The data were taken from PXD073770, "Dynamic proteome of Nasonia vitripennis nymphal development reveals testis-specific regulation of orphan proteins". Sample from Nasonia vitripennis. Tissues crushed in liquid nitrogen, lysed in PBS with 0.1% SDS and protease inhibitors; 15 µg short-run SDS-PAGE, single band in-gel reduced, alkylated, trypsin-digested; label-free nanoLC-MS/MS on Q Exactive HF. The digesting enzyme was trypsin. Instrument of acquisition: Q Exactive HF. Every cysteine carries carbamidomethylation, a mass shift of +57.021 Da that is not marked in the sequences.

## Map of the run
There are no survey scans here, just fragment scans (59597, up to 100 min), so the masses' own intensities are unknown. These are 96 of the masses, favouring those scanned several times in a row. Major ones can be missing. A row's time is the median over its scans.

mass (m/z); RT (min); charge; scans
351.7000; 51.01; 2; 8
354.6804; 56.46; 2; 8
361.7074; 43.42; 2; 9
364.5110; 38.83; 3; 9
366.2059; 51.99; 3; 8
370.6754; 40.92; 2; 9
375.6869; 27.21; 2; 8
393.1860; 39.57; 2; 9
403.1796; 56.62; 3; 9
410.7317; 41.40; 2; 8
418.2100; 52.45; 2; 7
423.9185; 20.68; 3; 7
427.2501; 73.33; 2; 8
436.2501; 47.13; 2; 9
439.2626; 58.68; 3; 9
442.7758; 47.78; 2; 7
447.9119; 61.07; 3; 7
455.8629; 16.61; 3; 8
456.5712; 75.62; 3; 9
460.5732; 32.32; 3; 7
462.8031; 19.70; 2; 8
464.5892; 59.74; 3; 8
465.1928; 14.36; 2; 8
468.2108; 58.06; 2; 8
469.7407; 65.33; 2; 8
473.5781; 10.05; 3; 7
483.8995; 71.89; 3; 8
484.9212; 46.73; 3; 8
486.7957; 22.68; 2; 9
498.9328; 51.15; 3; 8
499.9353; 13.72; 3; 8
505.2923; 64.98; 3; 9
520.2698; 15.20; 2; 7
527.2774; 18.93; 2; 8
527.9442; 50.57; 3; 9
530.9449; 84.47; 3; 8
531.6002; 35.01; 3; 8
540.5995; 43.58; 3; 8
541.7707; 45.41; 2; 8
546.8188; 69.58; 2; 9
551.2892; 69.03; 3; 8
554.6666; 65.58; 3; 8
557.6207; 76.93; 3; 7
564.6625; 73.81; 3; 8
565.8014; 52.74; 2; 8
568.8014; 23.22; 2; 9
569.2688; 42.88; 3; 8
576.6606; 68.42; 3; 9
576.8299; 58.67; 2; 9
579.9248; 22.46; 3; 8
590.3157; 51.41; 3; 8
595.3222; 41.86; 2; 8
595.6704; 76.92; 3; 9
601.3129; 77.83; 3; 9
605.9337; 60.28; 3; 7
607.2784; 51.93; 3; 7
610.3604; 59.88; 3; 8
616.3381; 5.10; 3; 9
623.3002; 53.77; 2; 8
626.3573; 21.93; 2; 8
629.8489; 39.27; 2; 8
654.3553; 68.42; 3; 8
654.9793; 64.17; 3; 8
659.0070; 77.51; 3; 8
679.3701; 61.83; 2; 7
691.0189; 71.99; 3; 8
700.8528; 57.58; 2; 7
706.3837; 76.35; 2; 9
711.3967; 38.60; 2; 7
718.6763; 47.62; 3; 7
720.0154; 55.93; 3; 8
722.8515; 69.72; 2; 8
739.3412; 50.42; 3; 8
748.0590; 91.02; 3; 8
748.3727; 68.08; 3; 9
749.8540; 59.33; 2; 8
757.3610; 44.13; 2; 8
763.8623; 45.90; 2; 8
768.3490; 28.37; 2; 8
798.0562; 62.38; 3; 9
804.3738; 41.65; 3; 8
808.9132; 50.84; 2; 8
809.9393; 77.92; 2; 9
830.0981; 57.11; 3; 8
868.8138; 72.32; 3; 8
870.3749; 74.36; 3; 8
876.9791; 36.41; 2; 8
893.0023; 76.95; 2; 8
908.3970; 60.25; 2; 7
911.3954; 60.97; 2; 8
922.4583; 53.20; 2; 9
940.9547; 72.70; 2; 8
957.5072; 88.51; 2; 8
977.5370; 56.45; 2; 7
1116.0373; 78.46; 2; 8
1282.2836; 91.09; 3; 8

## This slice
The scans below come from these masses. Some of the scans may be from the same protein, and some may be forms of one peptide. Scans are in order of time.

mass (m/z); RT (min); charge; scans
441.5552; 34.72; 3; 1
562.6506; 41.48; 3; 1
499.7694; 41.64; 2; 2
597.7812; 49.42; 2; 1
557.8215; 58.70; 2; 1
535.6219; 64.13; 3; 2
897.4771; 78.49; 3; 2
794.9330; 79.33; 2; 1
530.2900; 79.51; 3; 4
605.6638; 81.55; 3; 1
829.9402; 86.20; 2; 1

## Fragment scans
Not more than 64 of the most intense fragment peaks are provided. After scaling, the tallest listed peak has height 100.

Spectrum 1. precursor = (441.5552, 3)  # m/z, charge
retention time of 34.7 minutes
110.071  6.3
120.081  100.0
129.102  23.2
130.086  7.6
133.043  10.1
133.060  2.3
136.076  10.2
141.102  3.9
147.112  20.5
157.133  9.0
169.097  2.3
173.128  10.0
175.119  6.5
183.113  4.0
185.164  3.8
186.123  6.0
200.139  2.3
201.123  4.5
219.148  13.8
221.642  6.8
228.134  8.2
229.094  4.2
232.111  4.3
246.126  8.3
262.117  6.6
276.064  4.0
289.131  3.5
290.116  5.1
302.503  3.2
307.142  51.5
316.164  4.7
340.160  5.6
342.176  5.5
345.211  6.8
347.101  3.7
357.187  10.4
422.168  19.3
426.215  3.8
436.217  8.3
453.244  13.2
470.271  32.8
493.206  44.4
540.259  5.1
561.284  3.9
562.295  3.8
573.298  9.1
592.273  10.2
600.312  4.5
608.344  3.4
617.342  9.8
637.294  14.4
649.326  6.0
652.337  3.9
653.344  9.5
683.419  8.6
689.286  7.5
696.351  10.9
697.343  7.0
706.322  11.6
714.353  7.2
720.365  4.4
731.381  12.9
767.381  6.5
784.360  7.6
Fragment annotation: 147.11 -> y1 +K, 307.14 -> y2 +C, 422.17 -> y3 +D, 493.21 -> y4 +A, 592.27 -> y5 +V, 706.32 -> y6 +N, 357.19 -> b3 +KNN, 470.27 -> b4 +I, 617.34 -> b5 +F, 731.38 -> b6 +N, 129.10 -> y1-H2O, 130.09 -> y1-NH3, 289.13 -> y2-H2O, 290.12 -> y2-NH3, 689.29 -> y6-NH3, 340.16 -> b3-NH3, 453.24 -> b4-NH3, 600.31 -> b5-NH3, 714.35 -> b6-NH3, 200.14 -> int. NI-CO, 228.13 -> int. NI, 229.09 -> int. NN, 262.12 -> int. FN, 276.06 -> int. DC, 342.18 -> int. NNI, 347.10 -> int. ADC, 120.08 -> Imm-F, 133.04 -> Imm-C(cam)
ID: KNNIFNVADCK
Estimated probability: 0.99
Alternative assignments: nothing close
Source protein: Eukaryotic translation initiation factor 3 subunit B (A0A7M7GFP2)

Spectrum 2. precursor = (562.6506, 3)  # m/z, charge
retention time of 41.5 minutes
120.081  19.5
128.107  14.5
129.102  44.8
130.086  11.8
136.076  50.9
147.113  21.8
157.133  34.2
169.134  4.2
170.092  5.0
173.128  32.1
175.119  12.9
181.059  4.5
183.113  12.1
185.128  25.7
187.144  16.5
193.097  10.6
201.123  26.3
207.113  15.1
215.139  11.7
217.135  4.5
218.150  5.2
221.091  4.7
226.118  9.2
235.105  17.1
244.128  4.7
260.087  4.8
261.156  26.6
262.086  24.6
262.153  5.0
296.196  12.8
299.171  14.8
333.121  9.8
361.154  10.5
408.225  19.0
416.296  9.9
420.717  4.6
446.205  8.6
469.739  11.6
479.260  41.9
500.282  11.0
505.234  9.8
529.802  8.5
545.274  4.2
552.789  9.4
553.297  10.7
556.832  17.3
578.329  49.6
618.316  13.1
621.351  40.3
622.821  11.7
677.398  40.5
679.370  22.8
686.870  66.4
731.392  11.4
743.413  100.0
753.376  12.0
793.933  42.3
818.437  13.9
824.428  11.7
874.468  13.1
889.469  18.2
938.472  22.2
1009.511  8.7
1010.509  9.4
Fragment annotation: 147.11 -> y1 +K, 416.30 -> y3 +IR, 500.28 -> y8++, 556.83 -> y9++ +I, 621.35 -> y10++ +E, 686.87 -> y11++ +M, 743.41 -> y12++ +L, 793.93 -> y13++ +T, 201.12 -> b2 +VT, 129.10 -> y1-H2O, 130.09 -> y1-NH3, 183.11 -> b2-H2O, 296.20 -> b3-H2O, 173.13 -> a2
ID: VTLMEIPSRNEIRK
Estimated probability: 0.99
Alternative assignments: nothing close
Source protein: Eukaryotic translation initiation factor 3 subunit B (A0A7M7GFP2)
Probably co-isolated: LANM[+15.9949]VVAFNK (2+, m/z 561.80): 185.13 -> b2, 261.16 -> y2, 299.17 -> b3, 408.23 -> y3, 446.21 -> b4, 479.26 -> y4, 545.27 -> b5, 578.33 -> y5, 677.40 -> y6, 824.43 -> y7, 938.47 -> y8, 1009.51 -> y9

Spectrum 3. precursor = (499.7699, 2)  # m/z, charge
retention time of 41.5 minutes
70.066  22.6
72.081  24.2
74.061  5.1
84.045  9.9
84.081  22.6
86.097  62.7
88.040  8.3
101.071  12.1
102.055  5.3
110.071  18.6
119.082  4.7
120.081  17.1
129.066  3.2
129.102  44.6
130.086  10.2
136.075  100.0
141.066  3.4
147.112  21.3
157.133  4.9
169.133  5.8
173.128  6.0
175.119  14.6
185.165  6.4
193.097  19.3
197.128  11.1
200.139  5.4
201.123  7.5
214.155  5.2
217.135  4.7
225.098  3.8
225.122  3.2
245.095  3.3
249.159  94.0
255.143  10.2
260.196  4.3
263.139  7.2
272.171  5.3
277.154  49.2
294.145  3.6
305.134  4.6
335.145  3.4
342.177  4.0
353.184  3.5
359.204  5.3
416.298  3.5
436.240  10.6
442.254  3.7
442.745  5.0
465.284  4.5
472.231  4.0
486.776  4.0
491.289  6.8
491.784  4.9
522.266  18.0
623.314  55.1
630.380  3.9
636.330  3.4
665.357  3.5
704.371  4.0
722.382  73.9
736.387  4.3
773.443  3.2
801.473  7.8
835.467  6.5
Fragment annotation: 175.12 -> y1 +R, 272.17 -> y2 +P, 359.20 -> y3 +S, 522.27 -> y4 +Y, 623.31 -> y5 +T, 722.38 -> y6 +V, 835.47 -> y7 +L, 277.15 -> b2 +YL, 255.14 -> y2-NH3, 342.18 -> y3-NH3, 704.37 -> y6-H2O, 353.18 -> y6-NH3++, 249.16 -> a2, 173.13 -> int. VT-CO, 201.12 -> int. VT, 70.07 -> Imm-P, 72.08 -> Imm-V, 74.06 -> Imm-T, 86.10 -> Imm-L/I, 136.08 -> Imm-Y
ID: YLVTYSPR
Estimated probability: 0.99
Alternative assignments: nothing close
Source protein: Eukaryotic translation initiation factor 3 subunit B (A0A7M7GFP2)

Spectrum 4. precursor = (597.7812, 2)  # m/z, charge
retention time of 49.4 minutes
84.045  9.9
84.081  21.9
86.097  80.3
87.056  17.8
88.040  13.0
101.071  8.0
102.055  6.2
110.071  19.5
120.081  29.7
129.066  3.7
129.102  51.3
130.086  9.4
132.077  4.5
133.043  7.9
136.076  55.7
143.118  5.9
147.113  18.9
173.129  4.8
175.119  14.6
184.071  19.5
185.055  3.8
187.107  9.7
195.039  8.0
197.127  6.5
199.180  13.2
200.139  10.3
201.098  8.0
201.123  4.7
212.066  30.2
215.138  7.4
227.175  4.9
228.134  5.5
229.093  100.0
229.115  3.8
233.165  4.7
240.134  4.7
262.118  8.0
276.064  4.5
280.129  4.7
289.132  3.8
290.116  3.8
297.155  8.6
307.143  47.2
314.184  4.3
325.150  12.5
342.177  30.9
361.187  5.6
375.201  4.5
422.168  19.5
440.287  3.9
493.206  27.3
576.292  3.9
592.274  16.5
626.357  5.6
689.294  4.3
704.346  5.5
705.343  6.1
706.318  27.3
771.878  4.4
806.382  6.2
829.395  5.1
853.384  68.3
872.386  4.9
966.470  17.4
Relative to scan 1, the neutral mass is about 128.10 Da lighter. Recurring here: scan 1's y1, y2, y3, y4, y5 and y6. Moved by the same mass: scan 1's b3 to 229.09 (b2 here), b4 to 342.18 (b3 here).
Fragment annotation: 147.11 -> y1 +K, 307.14 -> y2 +C, 422.17 -> y3 +D, 493.21 -> y4 +A, 592.27 -> y5 +V, 706.32 -> y6 +N, 853.38 -> y7 +F, 966.47 -> y8 +I, 229.09 -> b2 +NN, 342.18 -> b3 +I, 129.10 -> y1-H2O, 130.09 -> y1-NH3, 289.13 -> y2-H2O, 290.12 -> y2-NH3, 689.29 -> y6-NH3, 212.07 -> b2-NH3, 325.15 -> b3-NH3, 87.06 -> a1, 201.10 -> a2, 314.18 -> a3, 200.14 -> int. NI-CO, 228.13 -> int. NI, 262.12 -> int. FN, 276.06 -> int. DC, 361.19 -> int. FNV, 375.20 -> int. NIF, 84.08 -> Imm-K-NH3, 86.10 -> Imm-L/I, 88.04 -> Imm-D, 120.08 -> Imm-F, 133.04 -> Imm-C(cam)
ID: NNIFNVADCK
Estimated probability: 0.99
Alternative assignments: nothing close
Source protein: Eukaryotic translation initiation factor 3 subunit B (A0A7M7GFP2)

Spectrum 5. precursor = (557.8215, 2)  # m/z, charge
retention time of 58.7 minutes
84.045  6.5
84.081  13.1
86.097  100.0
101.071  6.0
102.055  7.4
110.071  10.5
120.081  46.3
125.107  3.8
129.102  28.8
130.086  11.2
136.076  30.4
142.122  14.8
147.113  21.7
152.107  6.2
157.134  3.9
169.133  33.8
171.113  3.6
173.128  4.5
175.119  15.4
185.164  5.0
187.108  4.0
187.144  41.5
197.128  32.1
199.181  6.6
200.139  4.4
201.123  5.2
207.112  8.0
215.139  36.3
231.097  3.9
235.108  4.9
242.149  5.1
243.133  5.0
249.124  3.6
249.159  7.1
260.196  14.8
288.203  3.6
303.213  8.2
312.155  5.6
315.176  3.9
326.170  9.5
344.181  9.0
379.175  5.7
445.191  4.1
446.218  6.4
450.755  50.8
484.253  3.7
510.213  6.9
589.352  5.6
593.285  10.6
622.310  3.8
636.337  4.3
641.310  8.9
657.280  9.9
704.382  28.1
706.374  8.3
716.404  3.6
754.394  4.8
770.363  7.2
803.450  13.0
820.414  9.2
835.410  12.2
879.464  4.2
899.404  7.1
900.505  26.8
Fragment annotation: 147.11 -> y1 +K, 260.20 -> y2 +I, 589.35 -> y5 +SLE, 704.38 -> y6 +D, 803.45 -> y7 +V, 900.51 -> y8 +P, 450.76 -> y8++, 215.14 -> b2 +LT, 129.10 -> y1-H2O, 130.09 -> y1-NH3, 344.18 -> y6-NH3++, 197.13 -> b2-H2O, 187.14 -> a2, 173.13 -> int. SL-CO, 201.12 -> int. SL, 243.13 -> int. LE, 312.16 -> int. PVD, 445.19 -> int. DSLE, 641.31 -> int. PVDSLE, 84.05 -> Imm-E-H2O, 84.08 -> Imm-K-NH3, 86.10 -> Imm-L/I, 102.06 -> Imm-E
ID: LTPVDSLEIK
Estimated probability: 0.99
Alternative assignments: nothing close
Source protein: Eukaryotic translation initiation factor 3 subunit B (A0A7M7GFP2)

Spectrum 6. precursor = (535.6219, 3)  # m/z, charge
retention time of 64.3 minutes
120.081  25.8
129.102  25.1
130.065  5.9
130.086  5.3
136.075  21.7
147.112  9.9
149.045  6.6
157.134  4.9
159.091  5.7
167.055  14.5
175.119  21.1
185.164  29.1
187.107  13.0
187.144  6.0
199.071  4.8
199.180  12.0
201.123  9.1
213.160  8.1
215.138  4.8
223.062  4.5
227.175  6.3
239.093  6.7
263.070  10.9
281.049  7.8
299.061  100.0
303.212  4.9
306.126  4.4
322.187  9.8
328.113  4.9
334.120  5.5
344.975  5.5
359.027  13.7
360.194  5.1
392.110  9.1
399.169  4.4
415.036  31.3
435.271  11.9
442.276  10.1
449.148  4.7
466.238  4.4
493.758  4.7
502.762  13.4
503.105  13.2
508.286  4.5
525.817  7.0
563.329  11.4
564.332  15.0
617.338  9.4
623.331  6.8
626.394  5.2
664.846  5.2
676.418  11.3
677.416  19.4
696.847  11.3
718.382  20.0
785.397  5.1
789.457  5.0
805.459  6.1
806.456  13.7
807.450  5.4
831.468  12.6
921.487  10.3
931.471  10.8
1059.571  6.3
Fragment annotation: 175.12 -> y1 +R, 303.21 -> y2 +K, 617.34 -> y5 +GQE, 718.38 -> y6 +T, 831.47 -> y7 +L, 1059.57 -> y9 +DI, 623.33 -> y10++ +W, 696.85 -> y11++ +M[+15.9949], 213.16 -> b2 +LV, 360.19 -> b3 +M[+15.9949], 664.85 -> y11-CH4SO++, 185.16 -> a2, 159.09 -> Imm-W
ID: LVM[+15.9949]WDILTGQEKR
Estimated probability: 0.99
Alternative assignments: nothing close
Source protein: Eukaryotic translation initiation factor 3 subunit B (A0A7M7GFP2)
Probably co-isolated: M[+15.9949]DELQLFR (2+, m/z 534.26): 263.07 -> b2, 322.19 -> y2, 392.11 -> b3, 435.27 -> y3, 563.33 -> y4, 805.46 -> y6

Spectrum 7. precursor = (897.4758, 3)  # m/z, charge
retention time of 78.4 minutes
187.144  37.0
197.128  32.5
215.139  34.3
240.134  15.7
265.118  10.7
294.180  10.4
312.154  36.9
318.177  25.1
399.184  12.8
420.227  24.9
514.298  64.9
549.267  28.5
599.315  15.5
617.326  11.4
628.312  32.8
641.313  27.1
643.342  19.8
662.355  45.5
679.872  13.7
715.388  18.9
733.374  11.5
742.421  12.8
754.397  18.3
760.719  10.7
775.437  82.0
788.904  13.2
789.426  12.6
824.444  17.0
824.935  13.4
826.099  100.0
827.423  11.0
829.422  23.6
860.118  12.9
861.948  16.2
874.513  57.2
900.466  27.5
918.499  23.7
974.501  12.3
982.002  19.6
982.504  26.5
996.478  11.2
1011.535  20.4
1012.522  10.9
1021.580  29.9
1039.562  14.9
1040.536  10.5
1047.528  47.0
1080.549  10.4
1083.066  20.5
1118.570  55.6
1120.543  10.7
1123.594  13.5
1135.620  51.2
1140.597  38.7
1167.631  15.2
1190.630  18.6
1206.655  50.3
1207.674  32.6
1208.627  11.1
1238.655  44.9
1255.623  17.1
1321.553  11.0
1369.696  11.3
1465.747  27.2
Fragment annotation: 318.18 -> y3 +GNK, 514.30 -> y5 +PV, 643.34 -> y6 +E, 829.42 -> y7 +W, 900.47 -> y8 +A, 1047.53 -> y9 +F, 1118.57 -> y10 +A, 1255.62 -> y11 +H, 628.31 -> y11++, 1465.75 -> y13 +PI, 733.37 -> y13++, 861.95 -> y15++ +KE, 918.50 -> y16++ +I, 1039.56 -> y18++ +LE, 1083.07 -> y19++ +S, 1140.60 -> y20++ +D, 1238.66 -> y22++ +PV, 826.10 -> y22+++, 215.14 -> b2 +LT, 788.90 -> y14-H2O++, 974.50 -> y17-NH3++, 197.13 -> b2-H2O, 294.18 -> b3-H2O, 1207.67 -> b11-H2O, 1208.63 -> b11-NH3, 1080.55 -> b19-NH3++, 1206.66 -> b22-H2O++, 187.14 -> a2, 312.15 -> int. PVD, 641.31 -> int. PVDSLE
ID: LTPVDSLEIKEPIHAFAWEPVGNK
Estimated probability: 0.99
Alternative assignments: nothing close
Source protein: Eukaryotic translation initiation factor 3 subunit B (A0A7M7GFP2)

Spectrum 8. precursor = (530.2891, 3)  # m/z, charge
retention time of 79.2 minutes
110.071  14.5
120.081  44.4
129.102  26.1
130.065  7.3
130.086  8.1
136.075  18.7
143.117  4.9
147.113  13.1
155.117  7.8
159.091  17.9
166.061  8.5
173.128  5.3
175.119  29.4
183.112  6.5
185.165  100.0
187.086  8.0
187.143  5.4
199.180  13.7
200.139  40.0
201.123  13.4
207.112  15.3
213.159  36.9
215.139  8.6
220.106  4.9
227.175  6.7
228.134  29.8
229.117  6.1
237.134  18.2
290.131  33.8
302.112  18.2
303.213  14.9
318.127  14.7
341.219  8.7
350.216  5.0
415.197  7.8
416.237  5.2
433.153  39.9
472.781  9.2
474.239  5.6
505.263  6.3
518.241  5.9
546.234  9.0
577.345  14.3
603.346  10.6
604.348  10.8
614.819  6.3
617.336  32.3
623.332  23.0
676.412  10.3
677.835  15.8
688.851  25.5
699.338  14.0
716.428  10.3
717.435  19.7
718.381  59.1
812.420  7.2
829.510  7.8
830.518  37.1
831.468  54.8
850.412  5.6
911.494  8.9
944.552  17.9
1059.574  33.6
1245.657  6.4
Against scan 6, the neutral mass is about 16.00 Da lighter. The peaks in common include scan 6's b2, y1, y2, y5, y6, y7, y9 and y10++. Moved by the same mass, divided by the ion's charge: that scan's y11++ to 688.85.
Fragment annotation: 175.12 -> y1 +R, 303.21 -> y2 +K, 617.34 -> y5 +GQE, 718.38 -> y6 +T, 831.47 -> y7 +L, 416.24 -> y7++, 944.55 -> y8 +I, 472.78 -> y8++, 1059.57 -> y9 +D, 1245.66 -> y10 +W, 623.33 -> y10++, 688.85 -> y11++ +M, 213.16 -> b2 +LV, 614.82 -> y10-NH3++, 185.17 -> a2, 187.14 -> int. LT-CO, 199.18 -> int. IL-CO, 201.12 -> int. DI-CO, 215.14 -> int. LT, 227.18 -> int. IL, 229.12 -> int. DI, 290.13 -> int. MW-CO, 302.11 -> int. WD, 318.13 -> int. MW, 415.20 -> int. WDI, 433.15 -> int. MWD, 546.23 -> int. MWDI, 159.09 -> Imm-W
ID: LVMWDILTGQEKR
Estimated probability: 0.99
Alternative assignments: nothing close
Source protein: Eukaryotic translation initiation factor 3 subunit B (A0A7M7GFP2)

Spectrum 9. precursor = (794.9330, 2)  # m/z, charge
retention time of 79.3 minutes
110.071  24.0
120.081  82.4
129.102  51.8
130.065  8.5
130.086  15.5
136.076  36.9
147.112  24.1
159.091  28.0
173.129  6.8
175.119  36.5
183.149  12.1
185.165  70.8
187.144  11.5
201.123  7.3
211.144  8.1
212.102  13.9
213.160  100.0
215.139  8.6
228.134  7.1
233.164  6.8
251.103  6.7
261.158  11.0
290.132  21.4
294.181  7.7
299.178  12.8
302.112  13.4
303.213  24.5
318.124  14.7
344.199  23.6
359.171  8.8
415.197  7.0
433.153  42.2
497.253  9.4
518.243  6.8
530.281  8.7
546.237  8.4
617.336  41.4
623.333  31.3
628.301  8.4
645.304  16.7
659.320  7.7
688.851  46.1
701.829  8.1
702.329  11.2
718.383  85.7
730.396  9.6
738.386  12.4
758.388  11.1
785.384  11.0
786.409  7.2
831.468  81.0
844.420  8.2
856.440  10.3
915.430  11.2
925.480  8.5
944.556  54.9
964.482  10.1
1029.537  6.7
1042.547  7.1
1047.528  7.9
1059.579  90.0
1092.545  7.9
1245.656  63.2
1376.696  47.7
The same neutral mass as scan 8, at another charge and at about the same time. Shared peaks include scan 8's y5, y6, y7, y8, y9, y10, y10++ and y11++.
Fragment annotation: 175.12 -> y1 +R, 303.21 -> y2 +K, 617.34 -> y5 +GQE, 718.38 -> y6 +T, 831.47 -> y7 +L, 944.56 -> y8 +I, 1059.58 -> y9 +D, 1245.66 -> y10 +W, 623.33 -> y10++, 1376.70 -> y11 +M, 688.85 -> y11++, 738.39 -> y12++ +V, 213.16 -> b2 +LV, 344.20 -> b3 +M, 530.28 -> b4 +W, 645.30 -> b5 +D, 758.39 -> b6 +I, 1029.54 -> b9 +LTG, 1042.55 -> y9-NH3, 185.17 -> a2, 730.40 -> a6, 786.41 -> precursor-NH3++, 187.14 -> int. LT-CO, 215.14 -> int. LT, 290.13 -> int. MW-CO, 302.11 -> int. WD, 318.12 -> int. MW, 415.20 -> int. WDI, 433.15 -> int. MWD, 546.24 -> int. MWDI, 159.09 -> Imm-W
ID: LVMWDILTGQEKR
Estimated probability: 0.99
Alternative assignments: nothing close
Source protein: Eukaryotic translation initiation factor 3 subunit B (A0A7M7GFP2)

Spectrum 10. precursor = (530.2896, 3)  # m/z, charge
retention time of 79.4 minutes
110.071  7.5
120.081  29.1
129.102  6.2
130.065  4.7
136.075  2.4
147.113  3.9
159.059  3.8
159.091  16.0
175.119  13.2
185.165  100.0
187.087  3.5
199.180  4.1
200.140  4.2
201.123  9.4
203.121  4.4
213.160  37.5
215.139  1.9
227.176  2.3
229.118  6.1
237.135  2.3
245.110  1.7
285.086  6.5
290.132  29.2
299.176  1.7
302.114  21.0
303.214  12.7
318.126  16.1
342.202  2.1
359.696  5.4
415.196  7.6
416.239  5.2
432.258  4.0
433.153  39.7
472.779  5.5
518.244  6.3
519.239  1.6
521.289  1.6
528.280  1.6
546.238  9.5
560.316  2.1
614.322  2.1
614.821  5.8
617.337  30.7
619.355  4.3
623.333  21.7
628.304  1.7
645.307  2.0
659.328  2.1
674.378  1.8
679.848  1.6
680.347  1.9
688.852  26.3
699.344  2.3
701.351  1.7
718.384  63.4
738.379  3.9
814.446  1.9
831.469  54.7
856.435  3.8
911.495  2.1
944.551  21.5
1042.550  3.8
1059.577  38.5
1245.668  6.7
The same precursor as scan 8 and at about the same time. Shared peaks include that scan's y7, y7++, y8, y8++, y9, y10, y10++ and y11++.
Fragment annotation: 175.12 -> y1 +R, 303.21 -> y2 +K, 432.26 -> y3 +E, 560.32 -> y4 +Q, 617.34 -> y5 +G, 718.38 -> y6 +T, 359.70 -> y6++, 831.47 -> y7 +L, 416.24 -> y7++, 944.55 -> y8 +I, 472.78 -> y8++, 1059.58 -> y9 +D, 1245.67 -> y10 +W, 623.33 -> y10++, 688.85 -> y11++ +M, 213.16 -> b2 +LV, 645.31 -> b5 +MWD, 701.35 -> y6-NH3, 814.45 -> y7-NH3, 1042.55 -> y9-NH3, 521.29 -> y9-H2O++, 614.32 -> y10-H2O++, 614.82 -> y10-NH3++, 679.85 -> y11-H2O++, 185.17 -> a2, 199.18 -> int. IL-CO, 201.12 -> int. DI-CO, 215.14 -> int. LT, 227.18 -> int. IL, 229.12 -> int. DI, 290.13 -> int. MW-CO, 302.11 -> int. WD, 318.13 -> int. MW, 342.20 -> int. DIL, 415.20 -> int. WDI, 433.15 -> int. MWD, 528.28 -> int. WDIL, 546.24 -> int. MWDI, 159.09 -> Imm-W, 680.35 -> y11-H2O++ isotope
ID: LVMWDILTGQEKR
Estimated probability: 0.99
Alternative assignments: nothing close
Source protein: Eukaryotic translation initiation factor 3 subunit B (A0A7M7GFP2)

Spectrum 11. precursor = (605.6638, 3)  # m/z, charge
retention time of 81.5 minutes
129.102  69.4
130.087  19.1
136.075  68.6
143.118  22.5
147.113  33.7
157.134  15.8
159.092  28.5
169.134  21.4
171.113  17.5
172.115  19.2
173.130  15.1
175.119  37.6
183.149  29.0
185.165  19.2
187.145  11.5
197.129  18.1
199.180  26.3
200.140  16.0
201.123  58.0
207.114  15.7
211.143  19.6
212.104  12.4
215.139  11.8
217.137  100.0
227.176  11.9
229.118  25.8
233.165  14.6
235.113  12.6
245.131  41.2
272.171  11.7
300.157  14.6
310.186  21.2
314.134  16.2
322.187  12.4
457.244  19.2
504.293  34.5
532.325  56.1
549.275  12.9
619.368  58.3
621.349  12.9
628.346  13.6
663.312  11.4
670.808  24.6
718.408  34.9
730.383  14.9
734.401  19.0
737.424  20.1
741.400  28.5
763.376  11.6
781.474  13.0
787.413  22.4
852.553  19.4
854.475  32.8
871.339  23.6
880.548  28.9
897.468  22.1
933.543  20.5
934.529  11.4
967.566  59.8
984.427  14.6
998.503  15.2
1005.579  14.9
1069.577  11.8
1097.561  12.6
Fragment annotation: 175.12 -> y1 +R, 322.19 -> y2 +F, 532.33 -> y4 +PI, 718.41 -> y5 +W, 504.29 -> b4, 730.38 -> b6 +PE, 787.41 -> b7 +G, 998.50 -> b9 +PN, 1097.56 -> b10 +V, 1069.58 -> a10, 159.09 -> Imm-W
ID: RSFLPEGPNVWPIFR
Estimated probability: 0.99
Alternative assignments: nothing close
Source protein: Eukaryotic translation initiation factor 3 subunit B (A0A7M7GFP2)

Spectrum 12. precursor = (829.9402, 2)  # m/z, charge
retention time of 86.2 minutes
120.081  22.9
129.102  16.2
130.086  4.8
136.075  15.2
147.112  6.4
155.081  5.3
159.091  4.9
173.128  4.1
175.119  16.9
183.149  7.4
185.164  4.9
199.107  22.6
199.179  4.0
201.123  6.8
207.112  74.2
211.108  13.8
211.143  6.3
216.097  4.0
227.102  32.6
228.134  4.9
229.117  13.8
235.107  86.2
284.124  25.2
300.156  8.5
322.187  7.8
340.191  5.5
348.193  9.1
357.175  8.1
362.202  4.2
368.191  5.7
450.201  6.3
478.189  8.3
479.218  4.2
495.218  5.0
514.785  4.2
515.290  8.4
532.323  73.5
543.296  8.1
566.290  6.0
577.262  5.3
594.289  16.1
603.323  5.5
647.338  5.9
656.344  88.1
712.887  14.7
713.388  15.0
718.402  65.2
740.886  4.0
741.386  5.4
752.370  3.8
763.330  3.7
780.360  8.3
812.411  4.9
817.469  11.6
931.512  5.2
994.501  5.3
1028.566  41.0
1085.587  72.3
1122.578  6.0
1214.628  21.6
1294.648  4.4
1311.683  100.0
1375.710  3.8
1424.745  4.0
Against scan 11, the neutral mass is about 156.10 Da lighter. The peaks in common include scan 11's y1, y2, y4 and y5. Shifted by that mass: scan 11's b4 to 348.19 (b3 here).
Fragment annotation: 175.12 -> y1 +R, 322.19 -> y2 +F, 532.32 -> y4 +PI, 718.40 -> y5 +W, 817.47 -> y6 +V, 931.51 -> y7 +N, 1028.57 -> y8 +P, 514.79 -> y8++, 1085.59 -> y9 +G, 543.30 -> y9++, 1214.63 -> y10 +E, 1311.68 -> y11 +P, 656.34 -> y11++, 712.89 -> y12++ +L, 235.11 -> b2 +SF, 348.19 -> b3 +L, 1294.65 -> y11-NH3, 647.34 -> y11-H2O++, 207.11 -> a2, 155.08 -> int. GP, 183.15 -> int. LP-CO, 199.11 -> int. PE-CO, 211.14 -> int. LP, 227.10 -> int. PE, 284.12 -> int. PEG, 368.19 -> int. GPNV, 495.22 -> int. PEGPN, 594.29 -> int. PEGPNV, 120.08 -> Imm-F, 159.09 -> Imm-W, 713.39 -> y12++ isotope
ID: SFLPEGPNVWPIFR
Estimated probability: 0.99
Alternative assignments: nothing close
Source protein: Eukaryotic translation initiation factor 3 subunit B (A0A7M7GFP2)

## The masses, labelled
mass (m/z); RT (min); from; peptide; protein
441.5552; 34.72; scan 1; KNNIFNVADCK; Eukaryotic translation initiation factor 3 subunit B (A0A7M7GFP2)
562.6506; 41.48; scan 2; VTLMEIPSRNEIRK; Eukaryotic translation initiation factor 3 subunit B (A0A7M7GFP2)
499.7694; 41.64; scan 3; YLVTYSPR; Eukaryotic translation initiation factor 3 subunit B (A0A7M7GFP2)
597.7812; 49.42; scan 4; NNIFNVADCK; Eukaryotic translation initiation factor 3 subunit B (A0A7M7GFP2)
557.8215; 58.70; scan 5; LTPVDSLEIK; Eukaryotic translation initiation factor 3 subunit B (A0A7M7GFP2)
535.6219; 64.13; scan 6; LVM[+15.9949]WDILTGQEKR; Eukaryotic translation initiation factor 3 subunit B (A0A7M7GFP2)
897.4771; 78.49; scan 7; LTPVDSLEIKEPIHAFAWEPVGNK; Eukaryotic translation initiation factor 3 subunit B (A0A7M7GFP2)
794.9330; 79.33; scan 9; LVMWDILTGQEKR; Eukaryotic translation initiation factor 3 subunit B (A0A7M7GFP2)
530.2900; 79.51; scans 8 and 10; LVMWDILTGQEKR; Eukaryotic translation initiation factor 3 subunit B (A0A7M7GFP2)
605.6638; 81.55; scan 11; RSFLPEGPNVWPIFR; Eukaryotic translation initiation factor 3 subunit B (A0A7M7GFP2)
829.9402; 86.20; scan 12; SFLPEGPNVWPIFR; Eukaryotic translation initiation factor 3 subunit B (A0A7M7GFP2)

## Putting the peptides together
- Scans 1, 2, 3, 4, 5, 6, 7, 8, 9, 10, 11 and 12: 9 peptides of Eukaryotic translation initiation factor 3 subunit B (A0A7M7GFP2). These scans cover residues 263-270, 278-304, 367-390 and 446-469 of its 704 residues.